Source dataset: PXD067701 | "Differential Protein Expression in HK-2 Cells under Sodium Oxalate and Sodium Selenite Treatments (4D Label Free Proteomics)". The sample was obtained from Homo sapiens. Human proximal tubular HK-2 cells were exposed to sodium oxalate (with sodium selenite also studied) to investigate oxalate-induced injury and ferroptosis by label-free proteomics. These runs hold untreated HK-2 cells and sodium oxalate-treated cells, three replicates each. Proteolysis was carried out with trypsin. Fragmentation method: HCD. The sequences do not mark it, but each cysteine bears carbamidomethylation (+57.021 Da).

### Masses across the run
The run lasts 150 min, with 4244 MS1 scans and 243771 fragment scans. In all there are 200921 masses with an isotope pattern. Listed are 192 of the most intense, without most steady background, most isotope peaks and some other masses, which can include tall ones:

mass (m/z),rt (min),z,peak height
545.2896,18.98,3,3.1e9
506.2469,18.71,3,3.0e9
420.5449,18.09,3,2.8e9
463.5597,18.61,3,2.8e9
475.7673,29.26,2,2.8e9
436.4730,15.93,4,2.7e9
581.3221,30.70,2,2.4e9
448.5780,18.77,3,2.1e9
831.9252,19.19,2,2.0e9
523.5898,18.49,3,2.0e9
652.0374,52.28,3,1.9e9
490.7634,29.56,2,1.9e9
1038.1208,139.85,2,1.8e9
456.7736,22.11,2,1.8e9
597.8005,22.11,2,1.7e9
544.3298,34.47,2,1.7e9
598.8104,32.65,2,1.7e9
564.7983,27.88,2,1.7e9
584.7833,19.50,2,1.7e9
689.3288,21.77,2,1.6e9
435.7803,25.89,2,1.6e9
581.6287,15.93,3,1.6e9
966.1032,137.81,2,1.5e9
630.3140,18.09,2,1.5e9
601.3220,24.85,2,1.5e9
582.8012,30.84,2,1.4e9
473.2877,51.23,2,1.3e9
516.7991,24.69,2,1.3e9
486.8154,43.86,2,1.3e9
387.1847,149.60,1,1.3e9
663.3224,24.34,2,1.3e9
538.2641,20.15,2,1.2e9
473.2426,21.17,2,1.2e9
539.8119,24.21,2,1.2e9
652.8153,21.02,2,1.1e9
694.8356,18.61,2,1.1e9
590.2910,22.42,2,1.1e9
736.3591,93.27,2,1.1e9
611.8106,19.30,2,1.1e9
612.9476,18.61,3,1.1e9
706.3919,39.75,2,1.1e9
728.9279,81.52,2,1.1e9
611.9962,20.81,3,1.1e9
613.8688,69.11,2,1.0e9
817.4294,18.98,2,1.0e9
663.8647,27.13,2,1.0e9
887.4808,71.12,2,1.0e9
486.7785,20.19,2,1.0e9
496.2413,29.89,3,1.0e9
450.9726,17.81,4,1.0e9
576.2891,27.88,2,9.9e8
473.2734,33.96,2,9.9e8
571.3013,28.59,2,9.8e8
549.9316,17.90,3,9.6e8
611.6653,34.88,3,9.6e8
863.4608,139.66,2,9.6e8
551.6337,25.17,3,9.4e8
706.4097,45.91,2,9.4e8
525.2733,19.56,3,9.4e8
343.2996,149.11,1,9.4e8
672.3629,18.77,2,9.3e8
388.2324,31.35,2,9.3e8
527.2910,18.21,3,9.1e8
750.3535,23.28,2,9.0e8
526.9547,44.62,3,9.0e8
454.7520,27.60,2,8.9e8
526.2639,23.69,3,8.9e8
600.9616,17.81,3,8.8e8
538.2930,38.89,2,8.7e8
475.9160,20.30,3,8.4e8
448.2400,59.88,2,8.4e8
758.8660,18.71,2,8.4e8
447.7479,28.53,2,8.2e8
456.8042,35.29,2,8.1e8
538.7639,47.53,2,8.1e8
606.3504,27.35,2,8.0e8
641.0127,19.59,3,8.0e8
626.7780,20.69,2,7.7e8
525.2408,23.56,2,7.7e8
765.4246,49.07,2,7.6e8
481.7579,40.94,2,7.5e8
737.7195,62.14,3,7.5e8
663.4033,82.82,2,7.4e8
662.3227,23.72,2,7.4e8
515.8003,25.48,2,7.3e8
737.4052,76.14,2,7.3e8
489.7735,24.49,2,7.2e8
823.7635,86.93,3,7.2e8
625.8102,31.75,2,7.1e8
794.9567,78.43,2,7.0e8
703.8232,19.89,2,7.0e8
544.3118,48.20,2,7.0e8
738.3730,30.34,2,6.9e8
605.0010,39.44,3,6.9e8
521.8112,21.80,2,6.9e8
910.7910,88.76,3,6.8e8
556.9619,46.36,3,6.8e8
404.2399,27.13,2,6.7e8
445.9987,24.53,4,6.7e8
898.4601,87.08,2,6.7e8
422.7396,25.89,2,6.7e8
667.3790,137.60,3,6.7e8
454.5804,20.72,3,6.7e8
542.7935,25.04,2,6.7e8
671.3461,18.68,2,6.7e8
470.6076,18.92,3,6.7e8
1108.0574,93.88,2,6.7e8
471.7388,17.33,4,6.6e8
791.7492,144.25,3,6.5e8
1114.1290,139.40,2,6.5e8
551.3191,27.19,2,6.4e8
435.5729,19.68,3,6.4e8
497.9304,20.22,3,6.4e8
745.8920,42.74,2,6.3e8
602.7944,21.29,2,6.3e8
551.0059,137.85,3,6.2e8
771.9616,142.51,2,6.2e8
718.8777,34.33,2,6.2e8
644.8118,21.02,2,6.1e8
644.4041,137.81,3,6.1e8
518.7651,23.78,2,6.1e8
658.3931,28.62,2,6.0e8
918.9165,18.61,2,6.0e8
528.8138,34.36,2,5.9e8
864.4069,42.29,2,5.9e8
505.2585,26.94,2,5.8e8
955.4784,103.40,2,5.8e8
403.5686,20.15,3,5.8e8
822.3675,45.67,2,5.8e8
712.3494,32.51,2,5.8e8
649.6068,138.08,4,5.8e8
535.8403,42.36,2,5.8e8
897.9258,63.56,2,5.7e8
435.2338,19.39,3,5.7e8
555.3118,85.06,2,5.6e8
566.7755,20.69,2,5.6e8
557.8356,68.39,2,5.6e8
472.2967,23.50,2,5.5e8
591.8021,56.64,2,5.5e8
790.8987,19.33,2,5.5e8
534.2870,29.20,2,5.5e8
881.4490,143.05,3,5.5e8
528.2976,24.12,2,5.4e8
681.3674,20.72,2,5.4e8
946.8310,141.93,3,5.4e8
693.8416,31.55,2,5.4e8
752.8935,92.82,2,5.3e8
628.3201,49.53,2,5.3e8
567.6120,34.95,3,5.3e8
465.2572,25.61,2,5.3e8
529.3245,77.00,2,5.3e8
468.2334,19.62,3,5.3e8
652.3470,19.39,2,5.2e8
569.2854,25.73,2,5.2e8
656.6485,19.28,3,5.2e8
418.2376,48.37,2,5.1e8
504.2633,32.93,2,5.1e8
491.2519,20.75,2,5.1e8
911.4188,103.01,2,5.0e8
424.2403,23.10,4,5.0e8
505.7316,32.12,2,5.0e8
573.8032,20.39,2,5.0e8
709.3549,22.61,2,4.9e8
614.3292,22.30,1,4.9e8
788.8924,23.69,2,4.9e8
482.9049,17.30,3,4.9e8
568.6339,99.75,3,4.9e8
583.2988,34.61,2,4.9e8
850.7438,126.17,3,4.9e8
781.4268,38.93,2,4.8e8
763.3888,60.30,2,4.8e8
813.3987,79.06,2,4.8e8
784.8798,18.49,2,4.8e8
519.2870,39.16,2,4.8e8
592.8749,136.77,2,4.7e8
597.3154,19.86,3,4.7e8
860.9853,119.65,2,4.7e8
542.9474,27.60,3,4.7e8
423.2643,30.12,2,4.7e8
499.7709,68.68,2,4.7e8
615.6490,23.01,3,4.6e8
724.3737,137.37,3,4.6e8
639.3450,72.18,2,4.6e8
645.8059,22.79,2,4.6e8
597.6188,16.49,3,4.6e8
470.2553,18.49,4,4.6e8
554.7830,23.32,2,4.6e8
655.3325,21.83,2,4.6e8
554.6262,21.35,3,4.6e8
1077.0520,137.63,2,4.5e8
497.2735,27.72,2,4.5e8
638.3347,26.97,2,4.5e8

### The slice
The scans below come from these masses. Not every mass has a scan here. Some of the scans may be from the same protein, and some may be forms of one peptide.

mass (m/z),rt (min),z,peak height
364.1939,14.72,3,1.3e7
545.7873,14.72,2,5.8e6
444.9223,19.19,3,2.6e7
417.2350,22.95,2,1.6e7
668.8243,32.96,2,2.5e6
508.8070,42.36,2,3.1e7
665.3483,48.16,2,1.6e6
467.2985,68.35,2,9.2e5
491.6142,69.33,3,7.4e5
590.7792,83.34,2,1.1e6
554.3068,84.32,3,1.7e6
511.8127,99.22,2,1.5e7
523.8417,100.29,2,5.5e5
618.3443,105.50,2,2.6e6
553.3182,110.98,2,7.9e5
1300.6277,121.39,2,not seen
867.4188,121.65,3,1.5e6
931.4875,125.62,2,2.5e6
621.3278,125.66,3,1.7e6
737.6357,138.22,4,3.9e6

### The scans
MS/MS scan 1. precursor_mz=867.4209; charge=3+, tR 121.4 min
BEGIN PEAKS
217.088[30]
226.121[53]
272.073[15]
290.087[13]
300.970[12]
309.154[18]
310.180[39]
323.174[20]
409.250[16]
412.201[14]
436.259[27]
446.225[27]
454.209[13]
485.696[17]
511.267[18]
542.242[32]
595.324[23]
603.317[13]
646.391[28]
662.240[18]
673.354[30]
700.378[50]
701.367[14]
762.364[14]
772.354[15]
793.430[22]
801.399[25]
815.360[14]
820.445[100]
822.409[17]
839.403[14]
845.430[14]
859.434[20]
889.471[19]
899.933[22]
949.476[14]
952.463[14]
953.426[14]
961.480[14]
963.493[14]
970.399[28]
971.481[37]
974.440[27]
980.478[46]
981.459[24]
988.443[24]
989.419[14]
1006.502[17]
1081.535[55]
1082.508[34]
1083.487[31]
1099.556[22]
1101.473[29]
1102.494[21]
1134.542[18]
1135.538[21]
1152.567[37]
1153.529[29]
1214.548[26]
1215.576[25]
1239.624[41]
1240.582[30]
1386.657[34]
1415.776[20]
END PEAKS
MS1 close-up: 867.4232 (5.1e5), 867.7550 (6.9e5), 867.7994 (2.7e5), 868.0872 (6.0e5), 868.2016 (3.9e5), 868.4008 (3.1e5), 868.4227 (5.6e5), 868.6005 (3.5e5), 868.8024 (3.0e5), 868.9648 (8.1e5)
Peak labels: 820.45 [y6], 1081.54 [y8], 980.48 [y7], 310.18 [y2], 1152.57 [y9], 1386.66 [y11], 1083.49 [b10-18], 217.09 [b2], 1101.47 [b10], 970.40 [b9-18], 1214.55 [b11], 595.32 [y4], 1135.54 [y9-17], 662.24 [b6], 1134.54 [y9-18], 409.25 [y3], 412.20 [int. PQW], 961.48 [y16-17^2]
Best candidate: TDSEDNPQTLLFSATCPQWVYK
Posterior probability: 90%

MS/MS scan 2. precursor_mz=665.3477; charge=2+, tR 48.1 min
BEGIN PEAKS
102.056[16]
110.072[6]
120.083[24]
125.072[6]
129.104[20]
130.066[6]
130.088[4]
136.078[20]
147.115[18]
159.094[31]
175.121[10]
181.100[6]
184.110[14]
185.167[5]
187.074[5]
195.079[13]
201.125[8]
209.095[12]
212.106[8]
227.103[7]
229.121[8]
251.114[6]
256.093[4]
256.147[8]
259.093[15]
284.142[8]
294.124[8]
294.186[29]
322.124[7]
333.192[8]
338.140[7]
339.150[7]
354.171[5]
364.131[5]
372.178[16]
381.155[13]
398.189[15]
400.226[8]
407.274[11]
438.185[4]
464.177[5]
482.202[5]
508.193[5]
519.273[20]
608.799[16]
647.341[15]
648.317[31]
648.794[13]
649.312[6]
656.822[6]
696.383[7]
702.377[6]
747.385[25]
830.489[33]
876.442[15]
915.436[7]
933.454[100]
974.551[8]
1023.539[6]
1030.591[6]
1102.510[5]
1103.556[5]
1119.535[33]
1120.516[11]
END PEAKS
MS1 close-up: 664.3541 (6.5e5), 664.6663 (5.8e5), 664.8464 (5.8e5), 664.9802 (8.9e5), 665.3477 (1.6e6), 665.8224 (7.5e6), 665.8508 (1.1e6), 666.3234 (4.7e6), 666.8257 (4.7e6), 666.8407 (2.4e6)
Peak labels: 830.49 [y7], 129.10 [y1-18], 147.12 [y1], 102.06 [a1], 209.10 [b2-18], 974.55 [y9], 227.10 [b2], 338.14 [b3-18], 656.82 [precursor-17^2], 1103.56 [y10], 482.20 [b5-18], 130.09 [y1-17]
Best candidate: EPEGSPSLCLLK
Posterior probability: 75%

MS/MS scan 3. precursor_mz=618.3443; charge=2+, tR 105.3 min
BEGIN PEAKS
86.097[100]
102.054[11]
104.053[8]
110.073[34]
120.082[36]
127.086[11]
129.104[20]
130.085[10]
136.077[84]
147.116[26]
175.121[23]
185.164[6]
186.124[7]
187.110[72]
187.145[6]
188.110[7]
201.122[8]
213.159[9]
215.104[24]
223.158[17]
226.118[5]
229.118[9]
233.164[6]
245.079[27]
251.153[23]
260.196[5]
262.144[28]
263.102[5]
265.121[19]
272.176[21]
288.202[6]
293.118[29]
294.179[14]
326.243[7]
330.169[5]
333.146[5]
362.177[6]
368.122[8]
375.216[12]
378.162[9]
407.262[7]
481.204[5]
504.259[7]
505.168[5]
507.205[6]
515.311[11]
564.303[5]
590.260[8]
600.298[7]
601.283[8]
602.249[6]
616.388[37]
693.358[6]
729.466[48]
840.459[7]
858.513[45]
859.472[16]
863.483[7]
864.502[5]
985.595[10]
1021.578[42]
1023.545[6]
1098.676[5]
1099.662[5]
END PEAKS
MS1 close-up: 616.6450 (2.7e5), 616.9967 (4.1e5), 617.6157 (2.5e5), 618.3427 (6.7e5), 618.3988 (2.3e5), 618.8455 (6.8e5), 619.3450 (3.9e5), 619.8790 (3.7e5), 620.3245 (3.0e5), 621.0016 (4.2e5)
Peak labels: 86.10 [imm(L/I)], 136.08 [imm(Y)], 187.11 [a2], 729.47 [y6], 858.51 [y7], 1021.58 [y8], 616.39 [y5], 215.10 [b2], 175.12 [y1], 102.05 [imm(E)], 378.16 [b3], 507.21 [b4], 288.20 [y2]
Best candidate: DVYELTNLLR
Posterior probability: 99%

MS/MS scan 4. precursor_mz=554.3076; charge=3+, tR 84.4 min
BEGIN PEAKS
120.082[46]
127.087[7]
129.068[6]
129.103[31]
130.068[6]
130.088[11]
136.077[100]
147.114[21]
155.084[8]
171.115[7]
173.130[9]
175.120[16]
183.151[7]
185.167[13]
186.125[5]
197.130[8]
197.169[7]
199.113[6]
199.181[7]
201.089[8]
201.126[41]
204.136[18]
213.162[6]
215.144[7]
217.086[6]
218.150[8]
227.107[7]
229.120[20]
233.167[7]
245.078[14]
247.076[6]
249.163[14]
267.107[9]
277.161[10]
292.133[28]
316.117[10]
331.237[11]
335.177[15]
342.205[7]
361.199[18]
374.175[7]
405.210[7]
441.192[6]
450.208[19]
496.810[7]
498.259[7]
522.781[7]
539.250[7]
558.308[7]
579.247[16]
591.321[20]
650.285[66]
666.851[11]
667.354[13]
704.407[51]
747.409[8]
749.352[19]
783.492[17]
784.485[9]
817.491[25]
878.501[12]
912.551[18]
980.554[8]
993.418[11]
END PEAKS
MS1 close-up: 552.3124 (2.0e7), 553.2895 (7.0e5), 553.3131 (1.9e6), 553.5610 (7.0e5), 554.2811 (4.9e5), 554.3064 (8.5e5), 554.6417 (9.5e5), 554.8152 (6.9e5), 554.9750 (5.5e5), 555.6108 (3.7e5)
Peak labels: 650.29 [y6], 129.10 [y1-18], 147.11 [y1], 450.21 [y4], 749.35 [y7], 204.14 [y2], 912.55 [b8], 783.49 [b7], 579.25 [y5], 335.18 [y3], 993.42 [y9], 130.09 [y1-17], 316.12 [int. AED], 342.21 [int. LLD], 186.13 [y2-18]
Best candidate: KITVLLDEVAEDMGK
Posterior probability: 99%

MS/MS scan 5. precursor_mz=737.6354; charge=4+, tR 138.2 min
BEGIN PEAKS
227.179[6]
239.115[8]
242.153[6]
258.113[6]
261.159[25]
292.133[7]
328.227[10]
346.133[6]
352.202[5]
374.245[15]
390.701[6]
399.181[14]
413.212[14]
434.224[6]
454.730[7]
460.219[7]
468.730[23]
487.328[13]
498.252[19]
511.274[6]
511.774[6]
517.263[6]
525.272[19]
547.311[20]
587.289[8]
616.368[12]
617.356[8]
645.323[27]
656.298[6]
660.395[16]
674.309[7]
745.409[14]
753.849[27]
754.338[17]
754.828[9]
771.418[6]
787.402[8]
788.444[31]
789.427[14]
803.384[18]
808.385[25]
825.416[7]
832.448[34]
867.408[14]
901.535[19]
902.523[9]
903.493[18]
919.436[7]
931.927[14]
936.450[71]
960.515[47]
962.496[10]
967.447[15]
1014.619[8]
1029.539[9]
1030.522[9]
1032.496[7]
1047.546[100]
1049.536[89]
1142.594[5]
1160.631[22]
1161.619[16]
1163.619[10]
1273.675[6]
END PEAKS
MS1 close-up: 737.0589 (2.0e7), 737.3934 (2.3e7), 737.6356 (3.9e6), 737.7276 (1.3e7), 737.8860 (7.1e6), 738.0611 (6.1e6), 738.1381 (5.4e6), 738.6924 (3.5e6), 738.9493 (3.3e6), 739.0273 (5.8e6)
Peak labels: 788.44 [y6], 753.85 [b14^2], 547.31 [y4], 901.54 [y7], 803.38 [b15^2], 660.40 [y5], 967.45 [b18^2], 867.41 [b16^2], 931.93 [b17^2], 239.12 [b2], 1014.62 [y8], 771.42 [y6-17], 434.22 [y3], 352.20 [b3]
Best candidate: THLLSAAQGHMDEDVQEALLQIIQMR
Posterior probability: 90%
Likely co-fragmented peptide: NFHVFYQLLSGASEELLNK, charge 3, m/z 737.06; its peaks: 261.16 [y2], 374.25 [y3], 399.18 [b3], 487.33 [y4], 498.25 [b4], 616.37 [y5], 645.32 [b5], 808.39 [b6], 832.45 [y7], 903.49 [y8], 936.45 [b7], 960.52 [y9], 1047.55 [y10], 1049.54 [b8], 1160.63 [y11]

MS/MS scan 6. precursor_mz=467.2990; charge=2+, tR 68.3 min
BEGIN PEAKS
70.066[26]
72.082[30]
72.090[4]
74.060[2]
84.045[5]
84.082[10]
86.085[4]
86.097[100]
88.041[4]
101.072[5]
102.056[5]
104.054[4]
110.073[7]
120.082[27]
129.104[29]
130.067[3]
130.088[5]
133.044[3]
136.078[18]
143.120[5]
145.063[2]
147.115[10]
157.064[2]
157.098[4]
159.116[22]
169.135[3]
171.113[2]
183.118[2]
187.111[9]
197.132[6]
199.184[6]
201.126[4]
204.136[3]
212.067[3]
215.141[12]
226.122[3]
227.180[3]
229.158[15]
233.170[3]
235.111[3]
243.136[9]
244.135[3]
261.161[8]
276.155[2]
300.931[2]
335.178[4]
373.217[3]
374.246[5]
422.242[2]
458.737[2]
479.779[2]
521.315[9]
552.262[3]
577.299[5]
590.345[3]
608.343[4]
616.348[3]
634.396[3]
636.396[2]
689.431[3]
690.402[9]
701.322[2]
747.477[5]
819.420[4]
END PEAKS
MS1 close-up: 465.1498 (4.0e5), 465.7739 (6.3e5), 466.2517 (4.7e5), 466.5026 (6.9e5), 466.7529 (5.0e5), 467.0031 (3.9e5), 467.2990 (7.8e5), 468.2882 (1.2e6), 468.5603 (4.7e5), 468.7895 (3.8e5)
Peak labels: 86.10 [imm(L/I)], 72.08 [imm(V)], 129.10 [y1-18], 120.08 [imm(F)], 159.12 [a2], 84.08 [imm(K-17)], 147.12 [y1], 187.11 [b2], 521.32 [y4], 261.16 [y2], 199.18 [int. IL-28], 374.25 [y3], 747.48 [y6], 130.09 [y1-17], 634.40 [y5], 227.18 [int. IL], 244.14 [y2-17]
Best candidate: SVILFLNK
Posterior probability: 90%

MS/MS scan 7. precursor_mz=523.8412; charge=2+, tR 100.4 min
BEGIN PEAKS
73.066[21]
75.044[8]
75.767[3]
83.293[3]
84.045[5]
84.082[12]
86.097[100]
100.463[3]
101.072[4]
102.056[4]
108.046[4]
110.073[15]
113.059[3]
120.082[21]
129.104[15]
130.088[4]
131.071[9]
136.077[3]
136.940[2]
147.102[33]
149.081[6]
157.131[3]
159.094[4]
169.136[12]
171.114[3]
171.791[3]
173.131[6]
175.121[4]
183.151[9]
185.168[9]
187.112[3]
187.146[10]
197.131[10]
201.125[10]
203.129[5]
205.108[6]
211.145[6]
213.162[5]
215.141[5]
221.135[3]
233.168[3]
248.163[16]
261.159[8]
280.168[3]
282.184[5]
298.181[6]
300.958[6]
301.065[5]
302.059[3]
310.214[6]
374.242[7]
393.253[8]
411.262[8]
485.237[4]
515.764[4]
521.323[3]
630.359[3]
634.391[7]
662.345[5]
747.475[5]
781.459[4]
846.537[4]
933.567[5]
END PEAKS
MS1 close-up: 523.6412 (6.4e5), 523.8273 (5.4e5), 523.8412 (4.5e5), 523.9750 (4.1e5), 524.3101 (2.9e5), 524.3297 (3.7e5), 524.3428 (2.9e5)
Compared with scan 6, the neutral mass is about 113.08 Da heavier. Recurring here: scan 6's y2, y3, y5 and y6.
Peak labels: 86.10 [imm(L/I)], 120.08 [imm(F)], 84.08 [imm(K-17)], 201.13 [b2], 261.16 [y2], 634.39 [y5], 374.24 [y3], 173.13 [a2], 747.48 [y6], 933.57 [y8], 282.18 [b3-18], 130.09 [y1-17], 846.54 [y7]
Best candidate: ISVILFLNK
Posterior probability: 85%

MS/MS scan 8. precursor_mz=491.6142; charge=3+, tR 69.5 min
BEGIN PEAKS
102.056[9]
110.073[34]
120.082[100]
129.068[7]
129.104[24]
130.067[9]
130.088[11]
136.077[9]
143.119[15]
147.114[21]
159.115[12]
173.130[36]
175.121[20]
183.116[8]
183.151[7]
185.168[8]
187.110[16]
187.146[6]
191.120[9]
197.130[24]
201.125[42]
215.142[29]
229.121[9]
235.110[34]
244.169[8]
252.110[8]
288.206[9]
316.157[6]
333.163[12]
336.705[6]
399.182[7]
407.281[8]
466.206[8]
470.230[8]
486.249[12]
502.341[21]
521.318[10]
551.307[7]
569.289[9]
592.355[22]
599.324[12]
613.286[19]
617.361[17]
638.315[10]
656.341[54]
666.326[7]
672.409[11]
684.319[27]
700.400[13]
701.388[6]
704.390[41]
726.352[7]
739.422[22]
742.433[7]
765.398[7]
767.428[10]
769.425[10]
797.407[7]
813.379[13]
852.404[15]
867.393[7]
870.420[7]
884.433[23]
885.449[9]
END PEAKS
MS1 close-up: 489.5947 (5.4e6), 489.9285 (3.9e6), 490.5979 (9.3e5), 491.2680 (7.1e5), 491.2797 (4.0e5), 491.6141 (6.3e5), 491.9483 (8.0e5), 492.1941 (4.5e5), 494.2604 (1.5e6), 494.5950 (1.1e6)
Peak labels: 656.34 [b6], 704.39 [y6], 235.11 [b4-17^2], 592.36 [y11-18^2], 502.34 [y4], 175.12 [y1], 617.36 [y5], 486.25 [b9^2], 599.32 [b5], 769.43 [b7], 288.21 [y2]
Best candidate: DRDVLGISDTLIR
Posterior probability: 99%

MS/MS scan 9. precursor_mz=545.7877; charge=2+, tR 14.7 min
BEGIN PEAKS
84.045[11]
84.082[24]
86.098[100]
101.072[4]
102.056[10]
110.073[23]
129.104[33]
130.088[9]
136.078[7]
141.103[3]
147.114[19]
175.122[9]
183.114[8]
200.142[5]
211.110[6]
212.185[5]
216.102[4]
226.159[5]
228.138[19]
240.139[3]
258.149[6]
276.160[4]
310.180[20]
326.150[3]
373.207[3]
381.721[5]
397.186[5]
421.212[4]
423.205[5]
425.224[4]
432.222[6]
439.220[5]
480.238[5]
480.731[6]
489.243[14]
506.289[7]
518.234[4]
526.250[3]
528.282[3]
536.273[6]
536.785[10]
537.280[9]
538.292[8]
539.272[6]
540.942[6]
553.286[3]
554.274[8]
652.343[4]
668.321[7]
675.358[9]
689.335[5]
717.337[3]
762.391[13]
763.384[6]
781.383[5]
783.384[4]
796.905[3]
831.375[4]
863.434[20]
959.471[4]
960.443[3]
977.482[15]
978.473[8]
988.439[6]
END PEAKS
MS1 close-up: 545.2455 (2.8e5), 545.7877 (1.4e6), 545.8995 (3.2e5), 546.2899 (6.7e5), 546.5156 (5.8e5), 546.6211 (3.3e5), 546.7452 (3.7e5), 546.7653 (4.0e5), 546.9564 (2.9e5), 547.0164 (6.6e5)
Peak labels: 129.10 [y1-18], 84.08 [imm(K-17)], 110.07 [imm(H)], 310.18 [y2], 147.11 [y1], 762.39 [y6], 84.05 [imm(E-18)], 536.79 [precursor-18^2], 102.06 [imm(E)], 130.09 [y1-17], 537.28 [precursor-17^2], 183.11 [b2-17], 136.08 [imm(Y)], 763.38 [b7-18], 781.38 [b7], 200.14 [b2], 526.25 [y4]
Best candidate: KAEVHESYK
Posterior probability: 95%

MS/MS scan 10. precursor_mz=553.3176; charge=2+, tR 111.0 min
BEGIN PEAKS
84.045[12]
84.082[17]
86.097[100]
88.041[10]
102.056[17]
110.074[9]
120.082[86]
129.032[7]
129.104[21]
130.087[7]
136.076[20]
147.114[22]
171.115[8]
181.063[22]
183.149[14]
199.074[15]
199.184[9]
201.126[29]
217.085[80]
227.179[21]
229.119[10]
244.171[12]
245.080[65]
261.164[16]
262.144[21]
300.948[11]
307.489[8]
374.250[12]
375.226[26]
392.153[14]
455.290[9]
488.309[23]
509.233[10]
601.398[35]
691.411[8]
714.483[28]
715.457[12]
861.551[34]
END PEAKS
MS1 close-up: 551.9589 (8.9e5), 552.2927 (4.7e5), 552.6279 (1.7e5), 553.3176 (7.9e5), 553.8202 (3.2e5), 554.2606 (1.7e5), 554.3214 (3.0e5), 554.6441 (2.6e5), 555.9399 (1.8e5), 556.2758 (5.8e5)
Peak labels: 86.10 [imm(L/I)], 120.08 [imm(F)], 217.09 [a2], 245.08 [b2], 601.40 [y5], 861.55 [y7], 201.13 [int. LD-28], 714.48 [y6], 375.23 [y3], 488.31 [y4], 147.11 [y1], 129.10 [y1-18], 227.18 [int. LL], 262.14 [y2], 84.08 [imm(K-17)], 102.06 [imm(E)], 261.16 [int. FL], 392.15 [b3], 374.25 [int. FLL], 84.05 [imm(E-18)], 88.04 [a1], 229.12 [int. LD], 455.29 [int. LLLD], 199.18 [int. LL-28], 130.09 [y1-17]
Best candidate: DEFLLLLDK
Posterior probability: 99%

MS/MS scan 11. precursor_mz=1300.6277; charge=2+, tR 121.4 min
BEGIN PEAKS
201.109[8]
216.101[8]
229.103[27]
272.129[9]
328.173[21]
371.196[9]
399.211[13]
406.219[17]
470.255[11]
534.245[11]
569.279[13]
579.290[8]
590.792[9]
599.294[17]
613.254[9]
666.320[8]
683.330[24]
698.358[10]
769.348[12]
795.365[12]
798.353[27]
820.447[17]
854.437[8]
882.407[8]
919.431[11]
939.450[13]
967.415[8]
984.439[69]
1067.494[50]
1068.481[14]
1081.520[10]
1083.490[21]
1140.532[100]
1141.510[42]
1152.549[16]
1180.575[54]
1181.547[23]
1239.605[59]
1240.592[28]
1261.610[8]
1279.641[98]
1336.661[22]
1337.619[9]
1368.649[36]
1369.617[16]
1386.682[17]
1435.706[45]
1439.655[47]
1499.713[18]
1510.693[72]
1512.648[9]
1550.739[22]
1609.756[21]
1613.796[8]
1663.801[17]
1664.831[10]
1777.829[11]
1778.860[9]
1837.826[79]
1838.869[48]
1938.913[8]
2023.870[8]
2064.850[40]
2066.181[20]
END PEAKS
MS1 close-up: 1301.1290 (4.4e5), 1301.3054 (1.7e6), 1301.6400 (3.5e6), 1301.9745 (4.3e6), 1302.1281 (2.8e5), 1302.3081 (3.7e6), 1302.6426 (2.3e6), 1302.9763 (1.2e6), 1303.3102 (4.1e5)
The same neutral mass as scan 1, at another charge and at about the same time. Shared peaks include that scan's y6, y8, y9 and y11.
Peak labels: 1140.53 [y19-17^2], 1239.61 [y10], 1368.65 [y11-18], 1499.71 [y12], 1386.68 [y11], 820.45 [y6], 1152.55 [y9], 1369.62 [y11-17], 1081.52 [y8]
Best candidate: TDSEDNPQTLLFSATCPQWVYK
Posterior probability: 60%
Likely co-fragmented peptide: IQAEHSESGQLVGVDLNTGEPMVAAEVGVWDNYCVK, charge 3, m/z 1301.30; its peaks: 569.28 [y4], 579.29 [b5], 666.32 [b6], 795.37 [b7], 798.35 [y6], 1279.64 [b12], 1336.66 [b13]

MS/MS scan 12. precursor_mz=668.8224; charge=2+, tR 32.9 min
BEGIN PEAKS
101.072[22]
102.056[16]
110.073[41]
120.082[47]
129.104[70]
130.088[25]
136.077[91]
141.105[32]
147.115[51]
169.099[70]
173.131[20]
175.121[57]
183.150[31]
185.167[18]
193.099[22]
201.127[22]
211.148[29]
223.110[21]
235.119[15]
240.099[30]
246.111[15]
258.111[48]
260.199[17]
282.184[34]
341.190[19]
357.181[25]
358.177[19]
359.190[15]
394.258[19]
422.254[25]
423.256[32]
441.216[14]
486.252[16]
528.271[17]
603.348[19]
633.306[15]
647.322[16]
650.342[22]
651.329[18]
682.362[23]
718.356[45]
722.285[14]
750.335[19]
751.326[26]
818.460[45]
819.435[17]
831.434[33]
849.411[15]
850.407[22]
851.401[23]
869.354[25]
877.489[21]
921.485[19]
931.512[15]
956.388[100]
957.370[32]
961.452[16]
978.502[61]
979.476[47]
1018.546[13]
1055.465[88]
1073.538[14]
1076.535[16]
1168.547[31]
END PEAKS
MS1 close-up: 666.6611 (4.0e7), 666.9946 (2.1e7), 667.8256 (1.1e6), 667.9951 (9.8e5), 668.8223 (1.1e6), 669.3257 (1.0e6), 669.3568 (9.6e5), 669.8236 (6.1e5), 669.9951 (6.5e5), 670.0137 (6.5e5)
Peak labels: 956.39 [y7], 1055.47 [y8], 169.10 [b2], 175.12 [y1], 120.08 [imm(F)], 282.18 [b3], 141.11 [a2], 1168.55 [y9], 869.35 [y6], 102.06 [imm(E)], 633.31 [y10^2], 722.29 [y5]
Best candidate: APIVSFEECER
Posterior probability: 99%

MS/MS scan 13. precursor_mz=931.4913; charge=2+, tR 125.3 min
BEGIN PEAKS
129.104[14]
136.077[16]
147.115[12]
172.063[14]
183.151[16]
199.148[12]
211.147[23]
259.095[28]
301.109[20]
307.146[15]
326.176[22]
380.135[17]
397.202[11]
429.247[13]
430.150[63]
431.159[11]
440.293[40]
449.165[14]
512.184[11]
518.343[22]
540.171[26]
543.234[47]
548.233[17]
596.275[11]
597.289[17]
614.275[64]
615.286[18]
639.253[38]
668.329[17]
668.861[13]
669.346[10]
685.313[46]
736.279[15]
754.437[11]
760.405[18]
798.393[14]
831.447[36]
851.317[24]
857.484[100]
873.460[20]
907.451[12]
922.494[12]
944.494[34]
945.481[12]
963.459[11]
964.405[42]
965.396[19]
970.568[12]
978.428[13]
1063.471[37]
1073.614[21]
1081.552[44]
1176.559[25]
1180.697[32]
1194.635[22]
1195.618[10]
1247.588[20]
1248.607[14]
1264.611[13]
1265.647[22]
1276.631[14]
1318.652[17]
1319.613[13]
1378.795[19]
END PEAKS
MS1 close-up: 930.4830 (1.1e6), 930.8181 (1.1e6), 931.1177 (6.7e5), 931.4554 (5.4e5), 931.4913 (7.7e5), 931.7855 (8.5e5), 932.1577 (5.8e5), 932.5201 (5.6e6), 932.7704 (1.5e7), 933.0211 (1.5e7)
Peak labels: 1081.55 [y9], 831.45 [y15^2], 944.49 [y8], 1194.64 [y10], 873.46 [y7], 615.29 [y5-17], 668.33 [b7], 597.29 [b6], 668.86 [y12^2], 922.49 [precursor-18^2]
Best candidate: (ac)-SAPLDAALHALQEEQAR
Posterior probability: 90%

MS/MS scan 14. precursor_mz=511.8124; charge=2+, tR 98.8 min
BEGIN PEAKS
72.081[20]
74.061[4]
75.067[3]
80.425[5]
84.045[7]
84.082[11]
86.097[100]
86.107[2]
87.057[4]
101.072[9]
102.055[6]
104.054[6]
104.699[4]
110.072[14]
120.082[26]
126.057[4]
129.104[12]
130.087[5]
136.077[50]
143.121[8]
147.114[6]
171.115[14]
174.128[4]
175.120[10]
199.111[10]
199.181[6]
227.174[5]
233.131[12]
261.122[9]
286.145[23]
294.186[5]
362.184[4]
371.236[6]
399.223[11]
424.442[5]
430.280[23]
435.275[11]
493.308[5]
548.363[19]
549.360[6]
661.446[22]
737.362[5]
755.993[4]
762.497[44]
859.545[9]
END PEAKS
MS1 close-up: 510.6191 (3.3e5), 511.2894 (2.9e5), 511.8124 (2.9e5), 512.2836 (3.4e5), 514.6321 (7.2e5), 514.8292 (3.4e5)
Peak labels: 86.10 [imm(L/I)], 136.08 [imm(Y)], 762.50 [y6], 120.08 [imm(F)], 430.28 [y7^2], 661.45 [y5], 548.36 [y4], 171.12 [int. PT-28], 233.13 [a2], 435.28 [y3], 199.11 [int. PT], 175.12 [y1], 261.12 [b2], 859.55 [y7], 74.06 [imm(T)]
Best candidate: YPTLLLFR
Posterior probability: 99%

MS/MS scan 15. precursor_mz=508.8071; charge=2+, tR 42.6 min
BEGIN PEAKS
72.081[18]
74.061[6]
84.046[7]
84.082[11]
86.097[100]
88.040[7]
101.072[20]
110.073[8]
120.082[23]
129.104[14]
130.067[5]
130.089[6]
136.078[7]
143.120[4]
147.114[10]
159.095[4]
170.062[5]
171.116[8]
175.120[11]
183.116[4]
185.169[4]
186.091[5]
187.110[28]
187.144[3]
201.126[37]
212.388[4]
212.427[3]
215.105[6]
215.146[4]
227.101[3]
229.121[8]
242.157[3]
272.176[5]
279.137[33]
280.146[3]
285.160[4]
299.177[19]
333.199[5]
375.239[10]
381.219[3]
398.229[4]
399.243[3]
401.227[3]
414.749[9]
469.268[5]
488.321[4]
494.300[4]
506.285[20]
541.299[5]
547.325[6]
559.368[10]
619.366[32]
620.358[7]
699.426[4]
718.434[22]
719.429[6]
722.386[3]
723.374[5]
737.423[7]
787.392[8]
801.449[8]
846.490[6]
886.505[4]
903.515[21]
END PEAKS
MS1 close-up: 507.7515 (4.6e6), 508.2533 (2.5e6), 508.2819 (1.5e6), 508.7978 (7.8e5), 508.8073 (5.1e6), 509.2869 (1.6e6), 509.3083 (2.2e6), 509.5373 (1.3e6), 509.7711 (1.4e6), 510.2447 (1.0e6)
Peak labels: 86.10 [imm(L/I)], 201.13 [int. SI], 619.37 [y5], 718.43 [y6], 903.52 [y8], 101.07 [imm(Q)], 506.29 [y4], 299.18 [b3], 72.08 [imm(V)], 175.12 [y1], 375.24 [y3], 414.75 [y7-18^2], 171.12 [b2], 84.05 [imm(Q-17)], 846.49 [y7], 186.09 [int. GQ], 494.30 [b5-17], 183.12 [int. SI-18], 886.51 [y8-17], 285.16 [int. GQV], 143.12 [a2], 381.22 [b4-17]
Best candidate: IGQVIMSIR
Posterior probability: 99%

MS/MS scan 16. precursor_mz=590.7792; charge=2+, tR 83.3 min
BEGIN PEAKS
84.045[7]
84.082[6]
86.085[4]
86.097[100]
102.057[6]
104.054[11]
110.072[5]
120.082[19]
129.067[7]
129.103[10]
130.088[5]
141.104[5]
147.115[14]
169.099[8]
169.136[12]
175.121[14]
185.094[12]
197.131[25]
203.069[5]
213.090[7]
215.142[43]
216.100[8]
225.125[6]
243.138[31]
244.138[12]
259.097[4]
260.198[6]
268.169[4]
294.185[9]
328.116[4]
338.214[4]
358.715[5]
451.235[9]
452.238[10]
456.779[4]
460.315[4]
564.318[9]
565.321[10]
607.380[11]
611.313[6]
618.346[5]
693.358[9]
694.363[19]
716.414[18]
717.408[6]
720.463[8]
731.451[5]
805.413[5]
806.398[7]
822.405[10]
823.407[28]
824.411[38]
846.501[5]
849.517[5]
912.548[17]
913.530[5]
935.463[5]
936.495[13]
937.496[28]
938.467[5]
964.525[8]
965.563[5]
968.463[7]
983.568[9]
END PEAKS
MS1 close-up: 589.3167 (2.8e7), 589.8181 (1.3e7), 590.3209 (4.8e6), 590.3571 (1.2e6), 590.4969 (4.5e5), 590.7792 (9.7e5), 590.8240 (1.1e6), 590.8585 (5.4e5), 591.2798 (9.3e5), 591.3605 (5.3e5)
Peak labels: 86.10 [imm(L/I)], 120.08 [imm(F)], 147.12 [y1], 185.09 [a2], 104.05 [imm(M)], 129.10 [y1-18], 294.19 [y2], 84.05 [imm(E-18)], 213.09 [b2], 968.46 [y7], 102.06 [imm(E)], 84.08 [imm(K-17)], 611.31 [y4], 130.09 [y1-17], 328.12 [b3]
Best candidate: DPDEIMWFK
Posterior probability: 65%

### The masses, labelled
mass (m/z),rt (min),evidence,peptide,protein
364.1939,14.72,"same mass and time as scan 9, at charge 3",KAEVHESYK,ACOX1
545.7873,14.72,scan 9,KAEVHESYK,ACOX1
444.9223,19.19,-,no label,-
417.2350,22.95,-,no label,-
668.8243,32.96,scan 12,APIVSFEECER,UACA
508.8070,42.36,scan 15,IGQVIMSIR,RPL10 (or a close relative)
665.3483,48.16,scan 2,EPEGSPSLCLLK (uncertain),"MALT1, if the peptide is right"
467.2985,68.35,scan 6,SVILFLNK,GNAS (or a close relative)
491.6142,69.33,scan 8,DRDVLGISDTLIR,CTH
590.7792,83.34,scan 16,DPDEIMWFK (uncertain),"ACOX1, if the peptide is right"
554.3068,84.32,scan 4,KITVLLDEVAEDMGK,MALT1
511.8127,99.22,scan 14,YPTLLLFR,TXNDC5
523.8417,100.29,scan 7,ISVILFLNK,GNAS
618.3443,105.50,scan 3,DVYELTNLLR,MALT1
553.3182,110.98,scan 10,DEFLLLLDK,MALT1
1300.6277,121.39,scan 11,TDSEDNPQTLLFSATCPQWVYK (uncertain),"DDX50, if the peptide is right"
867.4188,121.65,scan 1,TDSEDNPQTLLFSATCPQWVYK,DDX50
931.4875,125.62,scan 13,(ac)-SAPLDAALHALQEEQAR,IFI35
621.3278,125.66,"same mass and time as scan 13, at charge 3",(ac)-SAPLDAALHALQEEQAR,IFI35
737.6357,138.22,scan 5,THLLSAAQGHMDEDVQEALLQIIQMR,UACA

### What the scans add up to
- Scans 3, 4 and 10: 3 peptides of Mucosa-associated lymphoid tissue lymphoma translocation protein 1 (MALT1, Q9UDY8). These scans cover residues 365-374, 396-404 and 524-538 of its 824 residues. Scan 2 may belong here too.
- Scans 5 and 12: 2 peptides of Uveal autoantigen with coiled-coil domains and ankyrin repeats (UACA, Q9BZF9). These scans cover residues 986-996 and 1386-1411 of its 1416 residues.
- Scans 6 and 7: 2 peptides of Guanine nucleotide-binding protein G(s) subunit alpha isoforms short (GNAS, P63092). These scans cover residues 285-293 of its 394 residues. 1 of the peptides could also come from a close relative.